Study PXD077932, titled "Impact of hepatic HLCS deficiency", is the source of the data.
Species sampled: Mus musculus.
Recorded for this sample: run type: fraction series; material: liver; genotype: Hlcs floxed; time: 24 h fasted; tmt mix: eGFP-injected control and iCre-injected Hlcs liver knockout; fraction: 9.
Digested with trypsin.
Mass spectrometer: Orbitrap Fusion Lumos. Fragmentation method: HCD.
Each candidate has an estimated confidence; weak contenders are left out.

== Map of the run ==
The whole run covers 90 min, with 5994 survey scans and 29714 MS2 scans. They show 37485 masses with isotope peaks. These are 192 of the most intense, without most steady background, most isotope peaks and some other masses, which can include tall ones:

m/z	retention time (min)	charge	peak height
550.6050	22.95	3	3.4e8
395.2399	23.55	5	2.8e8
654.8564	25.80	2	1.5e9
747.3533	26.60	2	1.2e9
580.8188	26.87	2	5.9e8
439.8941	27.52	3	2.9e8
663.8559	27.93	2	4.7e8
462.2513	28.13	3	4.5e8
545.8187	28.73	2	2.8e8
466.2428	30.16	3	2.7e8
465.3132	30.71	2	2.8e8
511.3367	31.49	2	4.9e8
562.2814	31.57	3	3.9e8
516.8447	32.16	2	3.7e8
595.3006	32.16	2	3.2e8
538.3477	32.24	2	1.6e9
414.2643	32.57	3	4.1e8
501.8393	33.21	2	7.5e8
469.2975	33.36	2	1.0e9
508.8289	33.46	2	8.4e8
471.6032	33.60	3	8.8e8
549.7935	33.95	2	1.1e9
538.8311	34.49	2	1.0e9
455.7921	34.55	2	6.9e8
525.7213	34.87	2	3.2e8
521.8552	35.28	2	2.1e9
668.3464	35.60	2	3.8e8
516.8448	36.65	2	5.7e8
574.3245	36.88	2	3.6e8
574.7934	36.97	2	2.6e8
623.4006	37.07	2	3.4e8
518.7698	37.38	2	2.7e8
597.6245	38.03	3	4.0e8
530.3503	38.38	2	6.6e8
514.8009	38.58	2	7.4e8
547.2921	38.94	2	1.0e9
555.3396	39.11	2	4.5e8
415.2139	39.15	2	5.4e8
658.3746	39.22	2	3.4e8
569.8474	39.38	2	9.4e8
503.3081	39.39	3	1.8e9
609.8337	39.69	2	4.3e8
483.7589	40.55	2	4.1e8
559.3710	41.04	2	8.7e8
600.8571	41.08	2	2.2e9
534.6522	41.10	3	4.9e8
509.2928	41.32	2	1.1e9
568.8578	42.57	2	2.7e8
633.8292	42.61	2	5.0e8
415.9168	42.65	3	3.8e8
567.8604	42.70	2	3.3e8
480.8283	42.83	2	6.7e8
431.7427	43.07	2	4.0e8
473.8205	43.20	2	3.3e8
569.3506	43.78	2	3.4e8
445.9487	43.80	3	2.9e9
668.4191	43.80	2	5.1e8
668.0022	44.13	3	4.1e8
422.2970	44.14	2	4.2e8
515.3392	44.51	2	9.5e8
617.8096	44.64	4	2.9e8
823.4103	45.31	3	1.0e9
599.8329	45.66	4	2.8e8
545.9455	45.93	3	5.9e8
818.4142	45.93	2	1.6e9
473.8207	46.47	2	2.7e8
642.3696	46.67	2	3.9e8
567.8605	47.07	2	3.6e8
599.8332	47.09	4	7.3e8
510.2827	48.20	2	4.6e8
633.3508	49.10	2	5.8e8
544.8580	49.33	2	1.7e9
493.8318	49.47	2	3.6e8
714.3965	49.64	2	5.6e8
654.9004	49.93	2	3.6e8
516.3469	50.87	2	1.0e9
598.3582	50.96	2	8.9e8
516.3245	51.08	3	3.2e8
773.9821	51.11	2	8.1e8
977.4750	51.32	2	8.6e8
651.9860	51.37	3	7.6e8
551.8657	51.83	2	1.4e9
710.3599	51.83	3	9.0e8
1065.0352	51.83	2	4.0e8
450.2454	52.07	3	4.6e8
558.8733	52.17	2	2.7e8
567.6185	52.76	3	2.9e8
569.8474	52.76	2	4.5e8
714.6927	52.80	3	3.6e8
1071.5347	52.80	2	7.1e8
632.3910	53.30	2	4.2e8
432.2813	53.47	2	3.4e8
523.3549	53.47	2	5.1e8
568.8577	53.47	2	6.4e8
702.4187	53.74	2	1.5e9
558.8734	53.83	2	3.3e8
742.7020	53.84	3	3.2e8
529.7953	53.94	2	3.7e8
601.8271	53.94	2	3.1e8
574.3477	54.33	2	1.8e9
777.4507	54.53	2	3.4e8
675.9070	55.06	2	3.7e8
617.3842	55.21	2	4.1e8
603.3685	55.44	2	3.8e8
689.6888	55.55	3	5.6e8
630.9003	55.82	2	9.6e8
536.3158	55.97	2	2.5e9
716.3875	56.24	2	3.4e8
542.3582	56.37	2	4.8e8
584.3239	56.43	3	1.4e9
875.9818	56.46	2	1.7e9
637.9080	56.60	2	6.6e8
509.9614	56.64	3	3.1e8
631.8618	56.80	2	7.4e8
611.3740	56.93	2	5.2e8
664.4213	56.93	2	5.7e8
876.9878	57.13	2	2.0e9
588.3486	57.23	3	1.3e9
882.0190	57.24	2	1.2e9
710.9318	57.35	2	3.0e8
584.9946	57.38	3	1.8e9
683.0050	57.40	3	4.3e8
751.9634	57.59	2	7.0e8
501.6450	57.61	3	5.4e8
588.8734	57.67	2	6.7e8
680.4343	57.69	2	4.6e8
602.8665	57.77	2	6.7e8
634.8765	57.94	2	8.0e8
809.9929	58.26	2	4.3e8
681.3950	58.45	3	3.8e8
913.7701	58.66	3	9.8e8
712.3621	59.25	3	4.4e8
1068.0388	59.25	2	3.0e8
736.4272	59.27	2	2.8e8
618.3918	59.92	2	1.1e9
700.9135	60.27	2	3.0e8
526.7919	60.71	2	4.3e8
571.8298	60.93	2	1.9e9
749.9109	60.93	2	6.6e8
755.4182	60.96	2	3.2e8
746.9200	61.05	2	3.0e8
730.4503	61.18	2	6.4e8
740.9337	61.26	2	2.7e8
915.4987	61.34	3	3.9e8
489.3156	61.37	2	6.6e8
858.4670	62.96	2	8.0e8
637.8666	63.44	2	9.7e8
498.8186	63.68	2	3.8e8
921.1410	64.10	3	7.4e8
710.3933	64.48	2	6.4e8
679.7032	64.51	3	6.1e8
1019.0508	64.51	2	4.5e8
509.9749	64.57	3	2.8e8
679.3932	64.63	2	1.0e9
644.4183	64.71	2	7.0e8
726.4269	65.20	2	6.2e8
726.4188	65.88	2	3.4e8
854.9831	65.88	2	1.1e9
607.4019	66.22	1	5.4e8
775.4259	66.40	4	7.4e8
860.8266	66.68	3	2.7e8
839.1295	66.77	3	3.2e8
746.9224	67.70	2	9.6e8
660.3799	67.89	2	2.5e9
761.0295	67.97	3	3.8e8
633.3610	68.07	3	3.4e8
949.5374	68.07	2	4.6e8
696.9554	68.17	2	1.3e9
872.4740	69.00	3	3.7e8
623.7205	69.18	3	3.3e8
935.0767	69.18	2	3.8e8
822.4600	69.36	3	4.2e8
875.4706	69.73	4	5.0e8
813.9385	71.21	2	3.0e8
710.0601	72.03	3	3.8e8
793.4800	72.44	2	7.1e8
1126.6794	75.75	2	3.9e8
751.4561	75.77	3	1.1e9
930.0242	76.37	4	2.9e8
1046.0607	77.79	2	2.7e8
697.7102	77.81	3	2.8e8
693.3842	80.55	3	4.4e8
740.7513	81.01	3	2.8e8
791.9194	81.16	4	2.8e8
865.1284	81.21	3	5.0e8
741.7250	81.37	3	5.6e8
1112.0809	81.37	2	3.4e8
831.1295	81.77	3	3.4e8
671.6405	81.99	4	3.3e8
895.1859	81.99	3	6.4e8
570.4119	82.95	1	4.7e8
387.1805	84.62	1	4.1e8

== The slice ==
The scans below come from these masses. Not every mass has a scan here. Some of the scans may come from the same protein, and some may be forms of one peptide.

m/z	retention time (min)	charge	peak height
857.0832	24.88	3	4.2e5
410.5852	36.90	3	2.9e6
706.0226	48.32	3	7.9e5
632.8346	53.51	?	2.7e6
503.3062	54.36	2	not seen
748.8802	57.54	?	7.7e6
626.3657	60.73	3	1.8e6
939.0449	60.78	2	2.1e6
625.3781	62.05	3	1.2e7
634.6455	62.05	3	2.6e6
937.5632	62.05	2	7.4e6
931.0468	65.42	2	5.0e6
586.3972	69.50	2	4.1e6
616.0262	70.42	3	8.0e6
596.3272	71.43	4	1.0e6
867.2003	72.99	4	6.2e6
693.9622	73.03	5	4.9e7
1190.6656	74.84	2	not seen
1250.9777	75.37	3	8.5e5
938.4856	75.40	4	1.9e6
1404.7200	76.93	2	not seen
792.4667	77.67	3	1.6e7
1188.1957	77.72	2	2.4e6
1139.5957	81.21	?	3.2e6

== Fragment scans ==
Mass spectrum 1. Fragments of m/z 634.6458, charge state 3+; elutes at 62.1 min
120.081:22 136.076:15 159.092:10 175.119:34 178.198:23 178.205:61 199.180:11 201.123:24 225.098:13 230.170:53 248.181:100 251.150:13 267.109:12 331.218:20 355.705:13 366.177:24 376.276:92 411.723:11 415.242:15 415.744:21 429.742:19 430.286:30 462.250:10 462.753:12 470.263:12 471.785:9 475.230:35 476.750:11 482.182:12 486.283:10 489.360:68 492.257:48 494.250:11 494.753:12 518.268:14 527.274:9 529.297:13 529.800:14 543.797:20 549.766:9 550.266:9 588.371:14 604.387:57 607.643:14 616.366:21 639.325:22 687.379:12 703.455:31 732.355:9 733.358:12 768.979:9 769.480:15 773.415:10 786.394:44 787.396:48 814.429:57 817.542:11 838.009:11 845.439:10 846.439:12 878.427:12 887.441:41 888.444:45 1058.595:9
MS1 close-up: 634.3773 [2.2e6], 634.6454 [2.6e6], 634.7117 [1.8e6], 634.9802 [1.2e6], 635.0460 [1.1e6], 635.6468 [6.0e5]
Call: [TMT6plex]-TVWM[Oxidation]DHTFFPGYR (0.99)
Identified fragments: immonium F 120.081, immonium Y 136.076, immonium W 159.092, y1 175.119, cleaved tag 230.170, b1 331.218, b2 430.286, y4-NH3 475.230, y4 492.257, b7-H2O(2+) 549.766, b7-H2O(2+)+i 550.266, a3 588.371, b3 616.366, y5 639.325, y6 786.394, b5-CH4SO 814.429, b5 878.427, y7 887.441, y7+i 888.444

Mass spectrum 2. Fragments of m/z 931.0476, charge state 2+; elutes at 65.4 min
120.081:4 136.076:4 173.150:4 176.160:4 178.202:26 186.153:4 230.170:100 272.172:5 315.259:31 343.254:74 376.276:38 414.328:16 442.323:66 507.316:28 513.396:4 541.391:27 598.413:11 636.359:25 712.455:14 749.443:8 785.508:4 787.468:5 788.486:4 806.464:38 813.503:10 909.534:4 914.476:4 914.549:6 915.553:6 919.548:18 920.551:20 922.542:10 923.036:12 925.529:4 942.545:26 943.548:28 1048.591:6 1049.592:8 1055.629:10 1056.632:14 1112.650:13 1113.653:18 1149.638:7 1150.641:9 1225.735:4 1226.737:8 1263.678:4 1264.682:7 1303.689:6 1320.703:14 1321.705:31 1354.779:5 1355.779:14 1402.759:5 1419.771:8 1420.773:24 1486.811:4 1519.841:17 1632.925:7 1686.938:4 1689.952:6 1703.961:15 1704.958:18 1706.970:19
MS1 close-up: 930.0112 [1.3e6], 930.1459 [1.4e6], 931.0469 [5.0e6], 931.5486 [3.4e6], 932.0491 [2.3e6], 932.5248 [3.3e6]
Call: [TMT6plex]-LVVGNTEIGIEMK[TMT6plex] (0.99)
Identified fragments: cleaved tag 230.170, a1 315.259, b1 343.254, y1 376.276, a2 414.328, b2 442.323, y2 507.316, a3 513.396, b3 541.391, b4 598.413, y3 636.359, b5 712.455, y4 749.443, a6 785.508, y5 806.464, b6 813.503, a7 914.549, a7+i 915.553, y6 919.548, y6+i 920.551, precursor-NH3(2+) 922.542, precursor-NH3(2+)+i 923.036, b7 942.545, b7+i 943.548, y7 1048.591, y7+i 1049.592, b8 1055.629, b9 1112.650, y8 1149.638, y8+i 1150.641, b10 1225.735, y9 1263.678, y10 1320.703, b11 1354.779, y11 1419.771

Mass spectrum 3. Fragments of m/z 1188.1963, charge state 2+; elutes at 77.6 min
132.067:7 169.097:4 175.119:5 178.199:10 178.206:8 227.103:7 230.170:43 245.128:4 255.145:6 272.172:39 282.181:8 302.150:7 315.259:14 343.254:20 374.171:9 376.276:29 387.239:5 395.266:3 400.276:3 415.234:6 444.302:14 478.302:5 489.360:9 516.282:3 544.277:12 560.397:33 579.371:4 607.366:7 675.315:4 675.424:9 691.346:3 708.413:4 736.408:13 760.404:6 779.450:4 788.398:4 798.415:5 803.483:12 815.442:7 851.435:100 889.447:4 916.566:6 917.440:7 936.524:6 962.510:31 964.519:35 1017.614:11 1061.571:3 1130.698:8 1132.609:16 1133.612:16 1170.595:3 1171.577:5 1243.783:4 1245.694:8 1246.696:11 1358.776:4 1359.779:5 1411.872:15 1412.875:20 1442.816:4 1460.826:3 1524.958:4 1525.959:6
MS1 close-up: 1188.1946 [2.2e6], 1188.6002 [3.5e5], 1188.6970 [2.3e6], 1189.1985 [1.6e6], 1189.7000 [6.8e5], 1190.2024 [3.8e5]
Call: [TMT6plex]-ITYEDLPAIITIQDAIK[TMT6plex] (0.99)
Identified fragments: internal-PA 169.097, cleaved tag 230.170, internal-LPA 282.181, a1 315.259, b1 343.254, y1 376.276, internal-LPAI 395.266, b2 444.302, y2 489.360, y3 560.397, a3 579.371, b3 607.366, y4 675.424, a4 708.413, b4 736.408, y5 803.483, b5 851.435, y6 916.566, a6 936.524, b6 964.519, y7 1017.614, b7 1061.571, y8 1130.698, b8 1132.609, b8+i 1133.612, y9 1243.783, b9 1245.694, b9+i 1246.696, b10 1358.776, b10+i 1359.779, y11 1411.872, y11+i 1412.875, y12 1524.958, y12+i 1525.959

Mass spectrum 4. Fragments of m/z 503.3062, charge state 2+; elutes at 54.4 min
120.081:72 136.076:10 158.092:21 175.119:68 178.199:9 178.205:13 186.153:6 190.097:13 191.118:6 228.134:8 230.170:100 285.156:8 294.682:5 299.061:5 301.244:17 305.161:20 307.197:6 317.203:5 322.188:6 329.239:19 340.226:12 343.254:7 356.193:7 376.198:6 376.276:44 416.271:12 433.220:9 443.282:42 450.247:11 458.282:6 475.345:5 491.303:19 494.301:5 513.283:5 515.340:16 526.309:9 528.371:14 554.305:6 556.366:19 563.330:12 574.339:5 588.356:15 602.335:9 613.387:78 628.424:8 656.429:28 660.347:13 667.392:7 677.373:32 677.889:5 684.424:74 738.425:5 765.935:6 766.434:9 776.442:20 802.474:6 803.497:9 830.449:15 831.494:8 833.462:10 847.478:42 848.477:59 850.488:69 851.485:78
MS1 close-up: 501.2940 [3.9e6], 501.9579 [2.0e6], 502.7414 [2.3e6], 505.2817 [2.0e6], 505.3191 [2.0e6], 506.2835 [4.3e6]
Call: [TMT6plex]-VNLGAFR (0.99)
Identified fragments: immonium F 120.081, y1-NH3 158.092, y1 175.119, internal-NL 228.134, cleaved tag 230.170, internal-NLG 285.156, a1 301.244, y2-NH3 305.161, y2 322.188, b1 329.239, internal-NLGA 356.193, y3-NH3 376.198, y4-NH3 433.220, b2 443.282, y4 450.247, precursor-H2O(2+) 494.301, a3 528.371, b3 556.366, y5 563.330, b4 613.387, a5 656.429, y6-NH3 660.347, b5-NH3 667.392, y6 677.373, b5 684.424, a6 803.497, b6 831.494

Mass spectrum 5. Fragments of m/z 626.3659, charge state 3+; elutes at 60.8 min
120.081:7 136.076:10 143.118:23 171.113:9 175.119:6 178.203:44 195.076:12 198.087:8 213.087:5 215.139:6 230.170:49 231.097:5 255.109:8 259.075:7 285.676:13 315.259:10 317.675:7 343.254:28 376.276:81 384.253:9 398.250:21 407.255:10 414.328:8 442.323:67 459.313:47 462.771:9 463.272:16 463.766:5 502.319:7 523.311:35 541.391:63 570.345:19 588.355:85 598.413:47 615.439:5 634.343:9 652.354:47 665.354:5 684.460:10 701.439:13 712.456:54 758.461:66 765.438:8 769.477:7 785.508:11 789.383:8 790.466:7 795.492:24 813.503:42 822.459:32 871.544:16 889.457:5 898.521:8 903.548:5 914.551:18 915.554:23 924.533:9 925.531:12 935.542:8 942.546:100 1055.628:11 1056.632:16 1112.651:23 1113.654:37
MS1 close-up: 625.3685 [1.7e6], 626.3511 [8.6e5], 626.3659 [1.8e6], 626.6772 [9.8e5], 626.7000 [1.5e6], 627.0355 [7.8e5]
Against scan 2, the neutral mass is about 16.00 Da heavier. Shared peaks include scan 2's b3, b4, b5, b6, b7, b8, b9 and y1. Shifted by that mass: scan 2's y2 to 523.311, y3 to 652.354, y4 to 765.438, y5 to 822.459, y6 to 935.542.
Call: [TMT6plex]-LVVGNTEIGIEM[Oxidation]K[TMT6plex] (0.99)
Identified fragments: internal-IG-CO 143.118, internal-IG 171.113, internal-TE-H2O 213.087, cleaved tag 230.170, internal-TE 231.097, a1 315.259, y3-H2O(2+) 317.675, b1 343.254, y1 376.276, a2 414.328, b2 442.323, y2-CH4SO 459.313, y2 523.311, b3 541.391, y3-CH4SO 588.355, b4 598.413, y3-H2O 634.343, y3 652.354, a5 684.460, y4-CH4SO 701.439, b5 712.456, y5-CH4SO 758.461, y4 765.438, a6 785.508, b6-H2O 795.492, b6 813.503, y5 822.459, y6-CH4SO 871.544, a7 914.551, b7-H2O 924.533, y6 935.542, b7 942.546, b8 1055.628, b9 1112.651

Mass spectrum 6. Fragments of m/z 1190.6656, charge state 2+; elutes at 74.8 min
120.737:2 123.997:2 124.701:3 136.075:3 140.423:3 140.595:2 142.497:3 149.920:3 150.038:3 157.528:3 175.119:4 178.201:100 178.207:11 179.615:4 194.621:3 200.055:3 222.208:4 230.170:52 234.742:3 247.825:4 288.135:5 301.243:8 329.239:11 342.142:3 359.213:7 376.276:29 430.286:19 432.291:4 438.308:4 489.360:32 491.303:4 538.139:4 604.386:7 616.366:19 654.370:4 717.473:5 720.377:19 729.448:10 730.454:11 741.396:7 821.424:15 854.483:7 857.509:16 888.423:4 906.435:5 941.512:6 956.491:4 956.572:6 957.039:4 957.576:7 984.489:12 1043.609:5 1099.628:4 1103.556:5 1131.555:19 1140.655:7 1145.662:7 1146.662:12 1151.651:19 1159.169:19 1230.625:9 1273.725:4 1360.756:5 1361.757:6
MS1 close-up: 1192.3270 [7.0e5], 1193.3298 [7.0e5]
Call: [TMT6plex]-VTWIQVSTM[Oxidation]EELLDLK[TMT6plex] at M+1 (0.99)
Identified fragments: cleaved tag 230.170, a1 301.243, b1 329.239, y1 376.276, b2 430.286, y2 489.360, y3 604.386, b3 616.366, y4 717.473, b4 729.448, b4+i 730.454, b5 857.509, b6 956.572, b6+i 957.576, b7 1043.609

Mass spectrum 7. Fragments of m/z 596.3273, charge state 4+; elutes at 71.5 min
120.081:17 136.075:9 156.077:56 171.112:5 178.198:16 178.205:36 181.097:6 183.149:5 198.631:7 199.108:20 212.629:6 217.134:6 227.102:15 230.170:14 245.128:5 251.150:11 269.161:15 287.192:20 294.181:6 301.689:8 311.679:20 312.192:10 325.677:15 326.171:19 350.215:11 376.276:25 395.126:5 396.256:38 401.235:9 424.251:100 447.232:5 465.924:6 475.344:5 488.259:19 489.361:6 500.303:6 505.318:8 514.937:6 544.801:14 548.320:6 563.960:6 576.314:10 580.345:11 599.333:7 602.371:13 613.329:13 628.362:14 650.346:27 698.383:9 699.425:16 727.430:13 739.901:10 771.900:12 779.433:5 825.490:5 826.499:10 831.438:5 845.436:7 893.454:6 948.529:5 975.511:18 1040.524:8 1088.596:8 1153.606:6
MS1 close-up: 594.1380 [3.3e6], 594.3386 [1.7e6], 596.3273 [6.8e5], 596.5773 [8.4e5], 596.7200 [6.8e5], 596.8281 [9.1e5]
Call: [TMT6plex]-GHPEPLDLHLGM[Oxidation]FLPTLLH (0.99)
Identified fragments: immonium F 120.081, y1 156.077, internal-LG 171.112, internal-PT-H2O 181.097, internal-PT 199.108, b2(2+) 212.629, internal-PE 227.102, cleaved tag 230.170, y2-H2O 251.150, y2 269.161, b1 287.192, internal-LPT-H2O 294.181, internal-LPT 312.192, b4(2+) 325.677, internal-PLD 326.171, a2 396.256, b2 424.251, b11(3+) 465.924, b7(2+) 488.259, b12(3+) 514.937, b8(2+) 544.801, b13(3+) 563.960, internal-PLDLH 576.314, y5 580.345, b9(2+) 613.329, b4 650.346, b11(2+) 698.383, b12(2+) 771.900, b13(2+) 845.436, b7 975.511, b8 1088.596

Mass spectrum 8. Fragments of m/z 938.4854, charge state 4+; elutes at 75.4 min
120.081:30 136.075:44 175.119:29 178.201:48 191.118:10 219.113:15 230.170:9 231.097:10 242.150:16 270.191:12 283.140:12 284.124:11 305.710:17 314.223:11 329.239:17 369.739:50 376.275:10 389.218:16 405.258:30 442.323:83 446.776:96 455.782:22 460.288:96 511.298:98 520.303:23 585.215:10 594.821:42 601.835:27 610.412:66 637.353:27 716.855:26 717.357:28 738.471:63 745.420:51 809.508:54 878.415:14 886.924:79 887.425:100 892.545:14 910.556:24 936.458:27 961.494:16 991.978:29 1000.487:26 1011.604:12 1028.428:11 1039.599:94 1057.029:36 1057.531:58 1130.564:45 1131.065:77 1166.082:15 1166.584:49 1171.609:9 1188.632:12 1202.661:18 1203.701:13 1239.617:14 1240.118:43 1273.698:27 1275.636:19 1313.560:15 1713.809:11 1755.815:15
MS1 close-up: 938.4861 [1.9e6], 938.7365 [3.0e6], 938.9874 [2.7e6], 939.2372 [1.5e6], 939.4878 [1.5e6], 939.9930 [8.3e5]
Call: [TMT6plex]-VLPAQATEYAFAFIQVPQDEDARTDAVDSVVR (0.99)
Identified fragments: immonium F 120.081, immonium Y 136.075, y1 175.119, internal-AF-CO 191.118, internal-AF 219.113, cleaved tag 230.170, internal-TE 231.097, internal-IQ 242.150, b1 329.239, internal-FIQ 389.218, b2 442.323, y4 460.288, internal-PQDED 585.215, y11(2+) 594.821, b4 610.412, y13(2+) 716.855, y13(2+)+i 717.357, b5 738.471, y7 745.420, b6 809.508, y16-NH3(2+) 878.415, y16(2+) 886.924, y16(2+)+i 887.425, b7-H2O 892.545, b7 910.556, y17(2+) 936.458, y9 961.494, y18-NH3(2+) 991.978, y18(2+) 1000.487, a8 1011.604, b8 1039.599, y19(2+) 1057.029, y19(2+)+i 1057.531, y20(2+) 1130.564, y20(2+)+i 1131.065, y21(2+) 1166.082, y11-NH3 1171.609, y11 1188.632, b9 1202.661, y22(2+) 1239.617, b10 1273.698, y16-NH3 1755.815

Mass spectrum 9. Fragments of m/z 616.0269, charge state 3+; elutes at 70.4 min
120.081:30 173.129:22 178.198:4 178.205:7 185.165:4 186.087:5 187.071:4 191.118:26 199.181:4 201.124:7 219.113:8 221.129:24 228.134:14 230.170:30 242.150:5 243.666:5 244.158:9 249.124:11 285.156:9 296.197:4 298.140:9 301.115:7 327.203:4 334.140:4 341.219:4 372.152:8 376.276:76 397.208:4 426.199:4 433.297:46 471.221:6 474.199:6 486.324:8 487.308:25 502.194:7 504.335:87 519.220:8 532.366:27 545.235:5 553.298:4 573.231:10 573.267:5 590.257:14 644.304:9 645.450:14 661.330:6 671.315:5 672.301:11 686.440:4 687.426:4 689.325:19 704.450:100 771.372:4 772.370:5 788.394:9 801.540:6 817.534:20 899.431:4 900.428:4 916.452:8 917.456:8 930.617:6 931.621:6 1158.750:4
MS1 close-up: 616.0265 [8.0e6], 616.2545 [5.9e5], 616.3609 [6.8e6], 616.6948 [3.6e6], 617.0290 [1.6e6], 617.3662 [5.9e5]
Call: AFGENAVVQLISLQK[TMT6plex] (0.99)
Identified fragments: immonium F 120.081, internal-IS-CO 173.129, internal-NA 186.087, internal-GE 187.071, a2 191.118, internal-IS 201.124, b2 219.113, internal-VQ 228.134, cleaved tag 230.170, internal-QL 242.150, y2-NH3(2+) 244.158, internal-NAV 285.156, internal-GEN 301.115, internal-VVQ 327.203, internal-FGE 334.140, internal-VQL 341.219, internal-GENA 372.152, y1 376.276, y2-H2O 486.324, y2-NH3 487.308, b5-NH3 502.194, y2 504.335, b5 519.220, b6-NH3 573.231, b6 590.257, a7 661.330, b7-H2O 671.315, b7-NH3 672.301, y4-H2O 686.440, y4-NH3 687.426, b7 689.325, y4 704.450, b8-NH3 771.372, b8 788.394, y5 817.534, b9-NH3 899.431, b9-NH3+i 900.428, b9 916.452, b9+i 917.456, y6 930.617, y6+i 931.621

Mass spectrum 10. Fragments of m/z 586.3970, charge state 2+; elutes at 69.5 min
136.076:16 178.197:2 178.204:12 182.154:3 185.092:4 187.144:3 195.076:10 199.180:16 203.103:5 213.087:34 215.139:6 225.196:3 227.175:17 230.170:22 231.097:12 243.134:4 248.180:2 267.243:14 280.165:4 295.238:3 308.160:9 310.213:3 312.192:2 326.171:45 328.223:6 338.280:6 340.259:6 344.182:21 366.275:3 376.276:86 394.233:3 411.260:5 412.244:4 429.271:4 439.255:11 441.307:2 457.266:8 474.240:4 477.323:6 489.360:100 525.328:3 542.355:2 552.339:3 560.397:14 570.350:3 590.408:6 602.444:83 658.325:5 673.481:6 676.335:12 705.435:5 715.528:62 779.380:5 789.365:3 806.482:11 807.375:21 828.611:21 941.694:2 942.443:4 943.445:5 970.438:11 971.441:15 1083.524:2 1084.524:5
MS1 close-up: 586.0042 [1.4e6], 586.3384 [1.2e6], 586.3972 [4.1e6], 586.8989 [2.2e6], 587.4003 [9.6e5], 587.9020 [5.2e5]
Call: ETLLLLLK[TMT6plex] (0.98)
Identified fragments: internal-TL-CO 187.144, internal-LL-CO 199.180, a2 203.103, b2-H2O 213.087, internal-TL 215.139, internal-LL 227.175, cleaved tag 230.170, b2 231.097, internal-TLL-H2O 310.213, b3-H2O 326.171, internal-TLL 328.223, internal-LLL 340.259, b3 344.182, y1 376.276, a4 429.271, b4-H2O 439.255, internal-TLLL 441.307, b4 457.266, y2 489.360, a5 542.355, b5-H2O 552.339, b5 570.350, y3 602.444, y4 715.528, y5 828.611, y6 941.694

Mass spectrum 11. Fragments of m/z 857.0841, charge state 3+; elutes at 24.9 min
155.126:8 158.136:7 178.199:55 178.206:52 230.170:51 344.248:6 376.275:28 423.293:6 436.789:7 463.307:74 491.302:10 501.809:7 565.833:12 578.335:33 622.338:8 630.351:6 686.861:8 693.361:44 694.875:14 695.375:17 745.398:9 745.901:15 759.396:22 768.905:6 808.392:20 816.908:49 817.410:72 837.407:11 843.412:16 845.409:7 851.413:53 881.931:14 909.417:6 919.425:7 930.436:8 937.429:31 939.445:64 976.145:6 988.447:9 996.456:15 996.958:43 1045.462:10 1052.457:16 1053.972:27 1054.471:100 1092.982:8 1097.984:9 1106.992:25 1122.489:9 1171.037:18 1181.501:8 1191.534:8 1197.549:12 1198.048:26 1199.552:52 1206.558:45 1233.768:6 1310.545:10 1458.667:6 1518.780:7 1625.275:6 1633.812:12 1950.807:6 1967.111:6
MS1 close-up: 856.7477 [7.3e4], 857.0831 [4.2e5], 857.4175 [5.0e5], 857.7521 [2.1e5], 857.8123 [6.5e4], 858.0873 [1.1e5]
Call: [TMT6plex]-RK[TMT6plex]EEEEEEDEDDDSK[TMT6plex] (0.99)
Identified fragments: cleaved tag 230.170, y1 376.275, b3(2+) 436.789, y2 463.307, b5(2+) 565.833, y3 578.335, b6(2+) 630.351, y4 693.361, b7(2+) 694.875, b7(2+)+i 695.375, internal-K[TMT6plex]EEE 745.398, b8(2+) 759.396, y5 808.392, b9(2+) 816.908, b9(2+)+i 817.410, precursor-NH3(3+) 851.413, y6-H2O 919.425, b11-NH3(2+) 930.436, y6 937.429, b12(2+) 996.456, b13-NH3(2+) 1045.462, y7 1052.457, b13(2+) 1053.972, y8 1181.501, y9 1310.545

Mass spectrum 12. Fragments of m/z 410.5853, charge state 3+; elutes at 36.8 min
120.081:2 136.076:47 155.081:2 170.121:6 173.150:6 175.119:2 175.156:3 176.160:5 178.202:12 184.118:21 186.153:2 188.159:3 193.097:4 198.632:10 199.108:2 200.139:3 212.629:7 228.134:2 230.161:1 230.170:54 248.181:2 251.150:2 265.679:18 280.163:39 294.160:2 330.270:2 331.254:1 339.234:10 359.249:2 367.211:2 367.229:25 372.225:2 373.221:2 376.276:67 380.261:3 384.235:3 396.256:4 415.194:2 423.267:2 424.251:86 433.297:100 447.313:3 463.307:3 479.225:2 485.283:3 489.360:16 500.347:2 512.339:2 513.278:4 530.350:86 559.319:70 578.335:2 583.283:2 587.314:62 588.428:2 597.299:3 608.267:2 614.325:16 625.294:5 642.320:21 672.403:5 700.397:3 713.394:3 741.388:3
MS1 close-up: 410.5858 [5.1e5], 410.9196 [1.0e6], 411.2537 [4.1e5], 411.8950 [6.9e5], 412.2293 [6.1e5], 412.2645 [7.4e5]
Call: [TMT6plex]-HGYIPGK[TMT6plex] (0.98)
Identified fragments: immonium Y 136.076, internal-PG 155.081, b1(2+) 184.118, b2(2+) 212.629, cleaved tag 230.170, y3(2+) 265.679, b3(2+) 294.160, a1 339.234, y1-NH3 359.249, b1 367.229, y1 376.276, a2 396.256, b2 424.251, y2 433.297, y3-H2O 512.339, y3 530.350, a3 559.319, b3 587.314, a4 672.403, b4 700.397

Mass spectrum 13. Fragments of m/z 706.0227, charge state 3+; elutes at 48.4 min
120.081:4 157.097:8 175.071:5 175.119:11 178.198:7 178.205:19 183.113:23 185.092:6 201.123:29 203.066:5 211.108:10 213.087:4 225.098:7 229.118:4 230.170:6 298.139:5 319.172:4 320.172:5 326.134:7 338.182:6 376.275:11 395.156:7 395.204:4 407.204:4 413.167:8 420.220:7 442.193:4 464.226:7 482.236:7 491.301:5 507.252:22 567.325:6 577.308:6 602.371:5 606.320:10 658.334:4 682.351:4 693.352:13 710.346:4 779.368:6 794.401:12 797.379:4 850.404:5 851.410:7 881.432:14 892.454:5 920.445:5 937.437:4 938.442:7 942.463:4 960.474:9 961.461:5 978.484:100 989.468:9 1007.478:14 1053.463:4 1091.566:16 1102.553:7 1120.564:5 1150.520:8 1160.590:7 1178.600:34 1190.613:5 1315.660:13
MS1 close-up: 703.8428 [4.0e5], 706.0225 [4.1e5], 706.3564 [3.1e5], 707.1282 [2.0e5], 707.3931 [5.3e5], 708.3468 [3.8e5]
Call: EVDSLGSIHSIPSTSVSTGSR (0.99)
Identified fragments: internal-PS-CO 157.097, internal-DS-CO 175.071, y1 175.119, internal-PS 185.092, a2 201.123, internal-DS 203.066, b2-H2O 211.108, internal-HS 225.098, b2 229.118, y3 319.172, internal-SIH-H2O 320.172, b3-H2O 326.134, internal-SIH 338.182, internal-GSIH 395.204, b4-H2O 413.167, y4 420.220, y5 507.252, y6 606.320, y13(2+) 658.334, y7 693.352, y8 794.401, y9 881.432, b9-H2O 920.445, y10-H2O 960.474, y10-NH3 961.461, y10 978.484, b10-H2O 1007.478, y11 1091.566, b11-H2O 1120.564, y12-H2O 1160.590, y12 1178.600, y13 1315.660

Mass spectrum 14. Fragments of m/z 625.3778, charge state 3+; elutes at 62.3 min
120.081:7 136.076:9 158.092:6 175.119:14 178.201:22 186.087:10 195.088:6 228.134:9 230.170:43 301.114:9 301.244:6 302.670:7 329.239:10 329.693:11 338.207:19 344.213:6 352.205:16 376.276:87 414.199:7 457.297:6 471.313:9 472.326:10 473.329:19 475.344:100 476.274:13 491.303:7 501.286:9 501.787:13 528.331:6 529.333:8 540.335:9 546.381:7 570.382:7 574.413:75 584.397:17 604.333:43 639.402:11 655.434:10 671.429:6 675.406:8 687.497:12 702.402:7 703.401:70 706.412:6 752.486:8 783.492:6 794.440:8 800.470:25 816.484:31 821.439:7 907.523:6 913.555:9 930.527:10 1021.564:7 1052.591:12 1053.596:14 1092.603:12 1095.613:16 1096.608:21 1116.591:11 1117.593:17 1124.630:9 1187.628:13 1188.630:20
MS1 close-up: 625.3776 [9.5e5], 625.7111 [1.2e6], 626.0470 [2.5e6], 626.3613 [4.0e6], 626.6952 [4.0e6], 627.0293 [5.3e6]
Call: [TMT6plex]-VM[Oxidation]QVLNADAIVVK[TMT6plex] (0.99)
Identified fragments: internal-NA-CO 158.092, internal-NA 186.087, internal-QV 228.134, cleaved tag 230.170, internal-NAD 301.114, a1 301.244, b1 329.239, y1 376.276, internal-LNAD 414.199, y2 475.344, b2 476.274, b3-CH4SO 540.335, y3 574.413, b3 604.333, b4-CH4SO 639.402, a4 675.406, y4 687.497, b4 703.401, b5-CH4SO 752.486, b5 816.484, b6 930.527, b8-CH4SO 1052.591, b8-CH4SO+i 1053.596, b8 1116.591, b9 1187.628
Likely co-fragmented peptide: [TMT6plex]-NILTEIYR/2 at m/z 625.87, with y1 175.119, b2 457.297, b3 570.382, b4 671.429, y6 794.440, b5 800.470, y7 907.523, b6 913.555

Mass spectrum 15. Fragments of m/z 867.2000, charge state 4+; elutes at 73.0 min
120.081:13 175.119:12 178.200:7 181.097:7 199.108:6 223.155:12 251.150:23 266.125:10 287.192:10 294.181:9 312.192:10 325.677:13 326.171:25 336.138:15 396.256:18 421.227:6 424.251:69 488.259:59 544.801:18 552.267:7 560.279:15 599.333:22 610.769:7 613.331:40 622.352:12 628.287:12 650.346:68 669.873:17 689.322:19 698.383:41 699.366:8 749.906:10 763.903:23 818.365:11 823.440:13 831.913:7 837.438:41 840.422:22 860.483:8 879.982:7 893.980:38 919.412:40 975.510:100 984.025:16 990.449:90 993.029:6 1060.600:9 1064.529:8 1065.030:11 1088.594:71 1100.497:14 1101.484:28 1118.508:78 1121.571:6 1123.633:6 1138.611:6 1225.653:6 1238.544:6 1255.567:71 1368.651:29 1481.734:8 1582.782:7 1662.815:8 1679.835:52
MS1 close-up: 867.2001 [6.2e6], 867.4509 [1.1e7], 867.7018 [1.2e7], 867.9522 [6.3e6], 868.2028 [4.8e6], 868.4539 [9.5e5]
Against scan 7, this peptide measures about 1083.49 Da heavier. Shared peaks include scan 7's b4, b4(2+), b7, b7(2+), b8, b8(2+), b9(2+) and b11(2+).
Call: [TMT6plex]-GHPEPLDLHLGMFLPTLLHQATEEQQER (0.99)
Identified fragments: immonium F 120.081, y1 175.119, internal-PT-H2O 181.097, internal-PT 199.108, internal-LH-CO 223.155, internal-LH 251.150, internal-HQ 266.125, b1 287.192, internal-LPT-H2O 294.181, internal-LPT 312.192, b4(2+) 325.677, internal-PLD 326.171, internal-GMF 336.138, a2 396.256, b2 424.251, b7(2+) 488.259, b8(2+) 544.801, internal-PEPLD 552.267, y4 560.279, b9(2+) 613.331, a4 622.352, y10(2+) 628.287, b4 650.346, b10(2+) 669.873, y5 689.322, b11(2+) 698.383, b12(2+) 763.903, y6 818.365, y14-NH3(2+) 831.913, b13(2+) 837.438, y14(2+) 840.422, b6 860.483, b14(2+) 893.980, y7 919.412, b7 975.510, b16-H2O(2+) 984.025, y8 990.449, b16(2+) 993.029, a8 1060.600, y18(2+) 1064.529, y18(2+)+i 1065.030, b8 1088.594, y9-H2O 1100.497, y9-NH3 1101.484, y9 1118.508, b9 1225.653, y10-NH3 1238.544, y10 1255.567, y11 1368.651, y12 1481.734, y13 1582.782, y14-NH3 1662.815, y14 1679.835

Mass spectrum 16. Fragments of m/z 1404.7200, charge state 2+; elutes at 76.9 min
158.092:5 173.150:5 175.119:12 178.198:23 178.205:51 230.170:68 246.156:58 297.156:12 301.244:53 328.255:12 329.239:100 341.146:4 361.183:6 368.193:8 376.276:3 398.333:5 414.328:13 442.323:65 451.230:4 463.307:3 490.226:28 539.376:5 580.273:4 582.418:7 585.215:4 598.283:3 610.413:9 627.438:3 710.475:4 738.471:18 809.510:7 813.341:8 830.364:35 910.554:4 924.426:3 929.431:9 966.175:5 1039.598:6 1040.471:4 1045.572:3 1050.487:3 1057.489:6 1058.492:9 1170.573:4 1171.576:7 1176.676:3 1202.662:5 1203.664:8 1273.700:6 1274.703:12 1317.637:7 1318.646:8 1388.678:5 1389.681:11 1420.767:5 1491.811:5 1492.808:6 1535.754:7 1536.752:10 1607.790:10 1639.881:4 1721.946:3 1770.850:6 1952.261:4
Relative to scan 8, this peptide measures about 942.49 Da lighter. The peaks in common include scan 8's b4, b5, b6, b7, b8, b9, b10 and y1.
Call: [TMT6plex]-VLPAQATEYAFAFIQVPQDEDAR (0.99)
Identified fragments: y1-NH3 158.092, y1 175.119, cleaved tag 230.170, y2 246.156, internal-PAQ 297.156, a1 301.244, b1 329.239, internal-PQD 341.146, y3 361.183, internal-PAQA 368.193, a2 414.328, b2 442.323, y4 490.226, b3 539.376, a4 582.418, internal-PQDED 585.215, internal-PAQATE 598.283, b4 610.413, a5 710.475, b5 738.471, b6 809.510, y7-NH3 813.341, y7 830.364, b7 910.554, y8 929.431, b8 1039.598, y9-NH3 1040.471, y9 1057.489, y10 1170.573, b9 1202.662, b10 1273.700, y11 1317.637, y11+i 1318.646, y12 1388.678, b11 1420.767, b12 1491.811, b12+i 1492.808, y13 1535.754, y13+i 1536.752

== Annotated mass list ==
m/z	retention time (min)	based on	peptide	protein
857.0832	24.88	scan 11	[TMT6plex]-RK[TMT6plex]EEEEEEDEDDDSK[TMT6plex]	Chd4
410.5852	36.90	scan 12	[TMT6plex]-HGYIPGK[TMT6plex]	Coro1c
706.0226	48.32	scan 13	EVDSLGSIHSIPSTSVSTGSR	Taok3
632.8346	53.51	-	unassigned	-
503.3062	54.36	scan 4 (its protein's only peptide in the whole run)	[TMT6plex]-VNLGAFR	Cops5 (rests on one peptide)
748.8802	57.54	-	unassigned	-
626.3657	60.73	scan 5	[TMT6plex]-LVVGNTEIGIEM[Oxidation]K[TMT6plex]	Xdh
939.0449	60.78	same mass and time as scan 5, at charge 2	[TMT6plex]-LVVGNTEIGIEM[Oxidation]K[TMT6plex]	Xdh
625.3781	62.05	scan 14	[TMT6plex]-VM[Oxidation]QVLNADAIVVK[TMT6plex]	Snd1
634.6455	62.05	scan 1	[TMT6plex]-TVWM[Oxidation]DHTFFPGYR	Xdh
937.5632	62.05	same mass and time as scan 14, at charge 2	[TMT6plex]-VM[Oxidation]QVLNADAIVVK[TMT6plex]	Snd1
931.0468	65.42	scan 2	[TMT6plex]-LVVGNTEIGIEMK[TMT6plex]	Xdh
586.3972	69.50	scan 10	ETLLLLLK[TMT6plex]	Vwa5a
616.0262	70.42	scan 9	AFGENAVVQLISLQK[TMT6plex]	Vwa5a
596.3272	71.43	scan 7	[TMT6plex]-GHPEPLDLHLGM[Oxidation]FLPTLLH	Acyl-coenzyme A oxidase (Q8C168)
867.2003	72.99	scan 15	[TMT6plex]-GHPEPLDLHLGMFLPTLLHQATEEQQER	Acyl-coenzyme A oxidase (Q8C168)
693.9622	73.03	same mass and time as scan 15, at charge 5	[TMT6plex]-GHPEPLDLHLGMFLPTLLHQATEEQQER	Acyl-coenzyme A oxidase (Q8C168)
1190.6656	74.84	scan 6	[TMT6plex]-VTWIQVSTM[Oxidation]EELLDLK[TMT6plex] at M+1	Xdh
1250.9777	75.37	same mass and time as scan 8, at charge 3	[TMT6plex]-VLPAQATEYAFAFIQVPQDEDARTDAVDSVVR	Snd1
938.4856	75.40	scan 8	[TMT6plex]-VLPAQATEYAFAFIQVPQDEDARTDAVDSVVR	Snd1
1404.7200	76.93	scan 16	[TMT6plex]-VLPAQATEYAFAFIQVPQDEDAR	Snd1
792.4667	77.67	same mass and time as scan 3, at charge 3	[TMT6plex]-ITYEDLPAIITIQDAIK[TMT6plex]	Xdh
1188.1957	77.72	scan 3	[TMT6plex]-ITYEDLPAIITIQDAIK[TMT6plex]	Xdh
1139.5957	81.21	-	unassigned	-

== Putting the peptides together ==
- Scans 1, 2, 3, 5 and 6: 4 peptides of Xanthine dehydrogenase/oxidase (Xdh, Q00519). These scans cover residues 236-251, 259-271, 384-396 and 690-706 of its 1335 residues.
- Scans 7 and 15: 2 peptides of Acyl-coenzyme A oxidase (Q8C168). These scans cover residues 81-108 of its 647 residues.
- Scans 8, 14 and 16: 3 peptides of Staphylococcal nuclease domain-containing protein 1 (Snd1, Q78PY7). These scans cover residues 347-359 and 788-819 of its 910 residues.
- Scans 9 and 10: 2 peptides of von Willebrand factor A domain-containing protein 5A (Vwa5a, Q99KC8). These scans cover residues 311-318 and 682-696 of its 793 residues.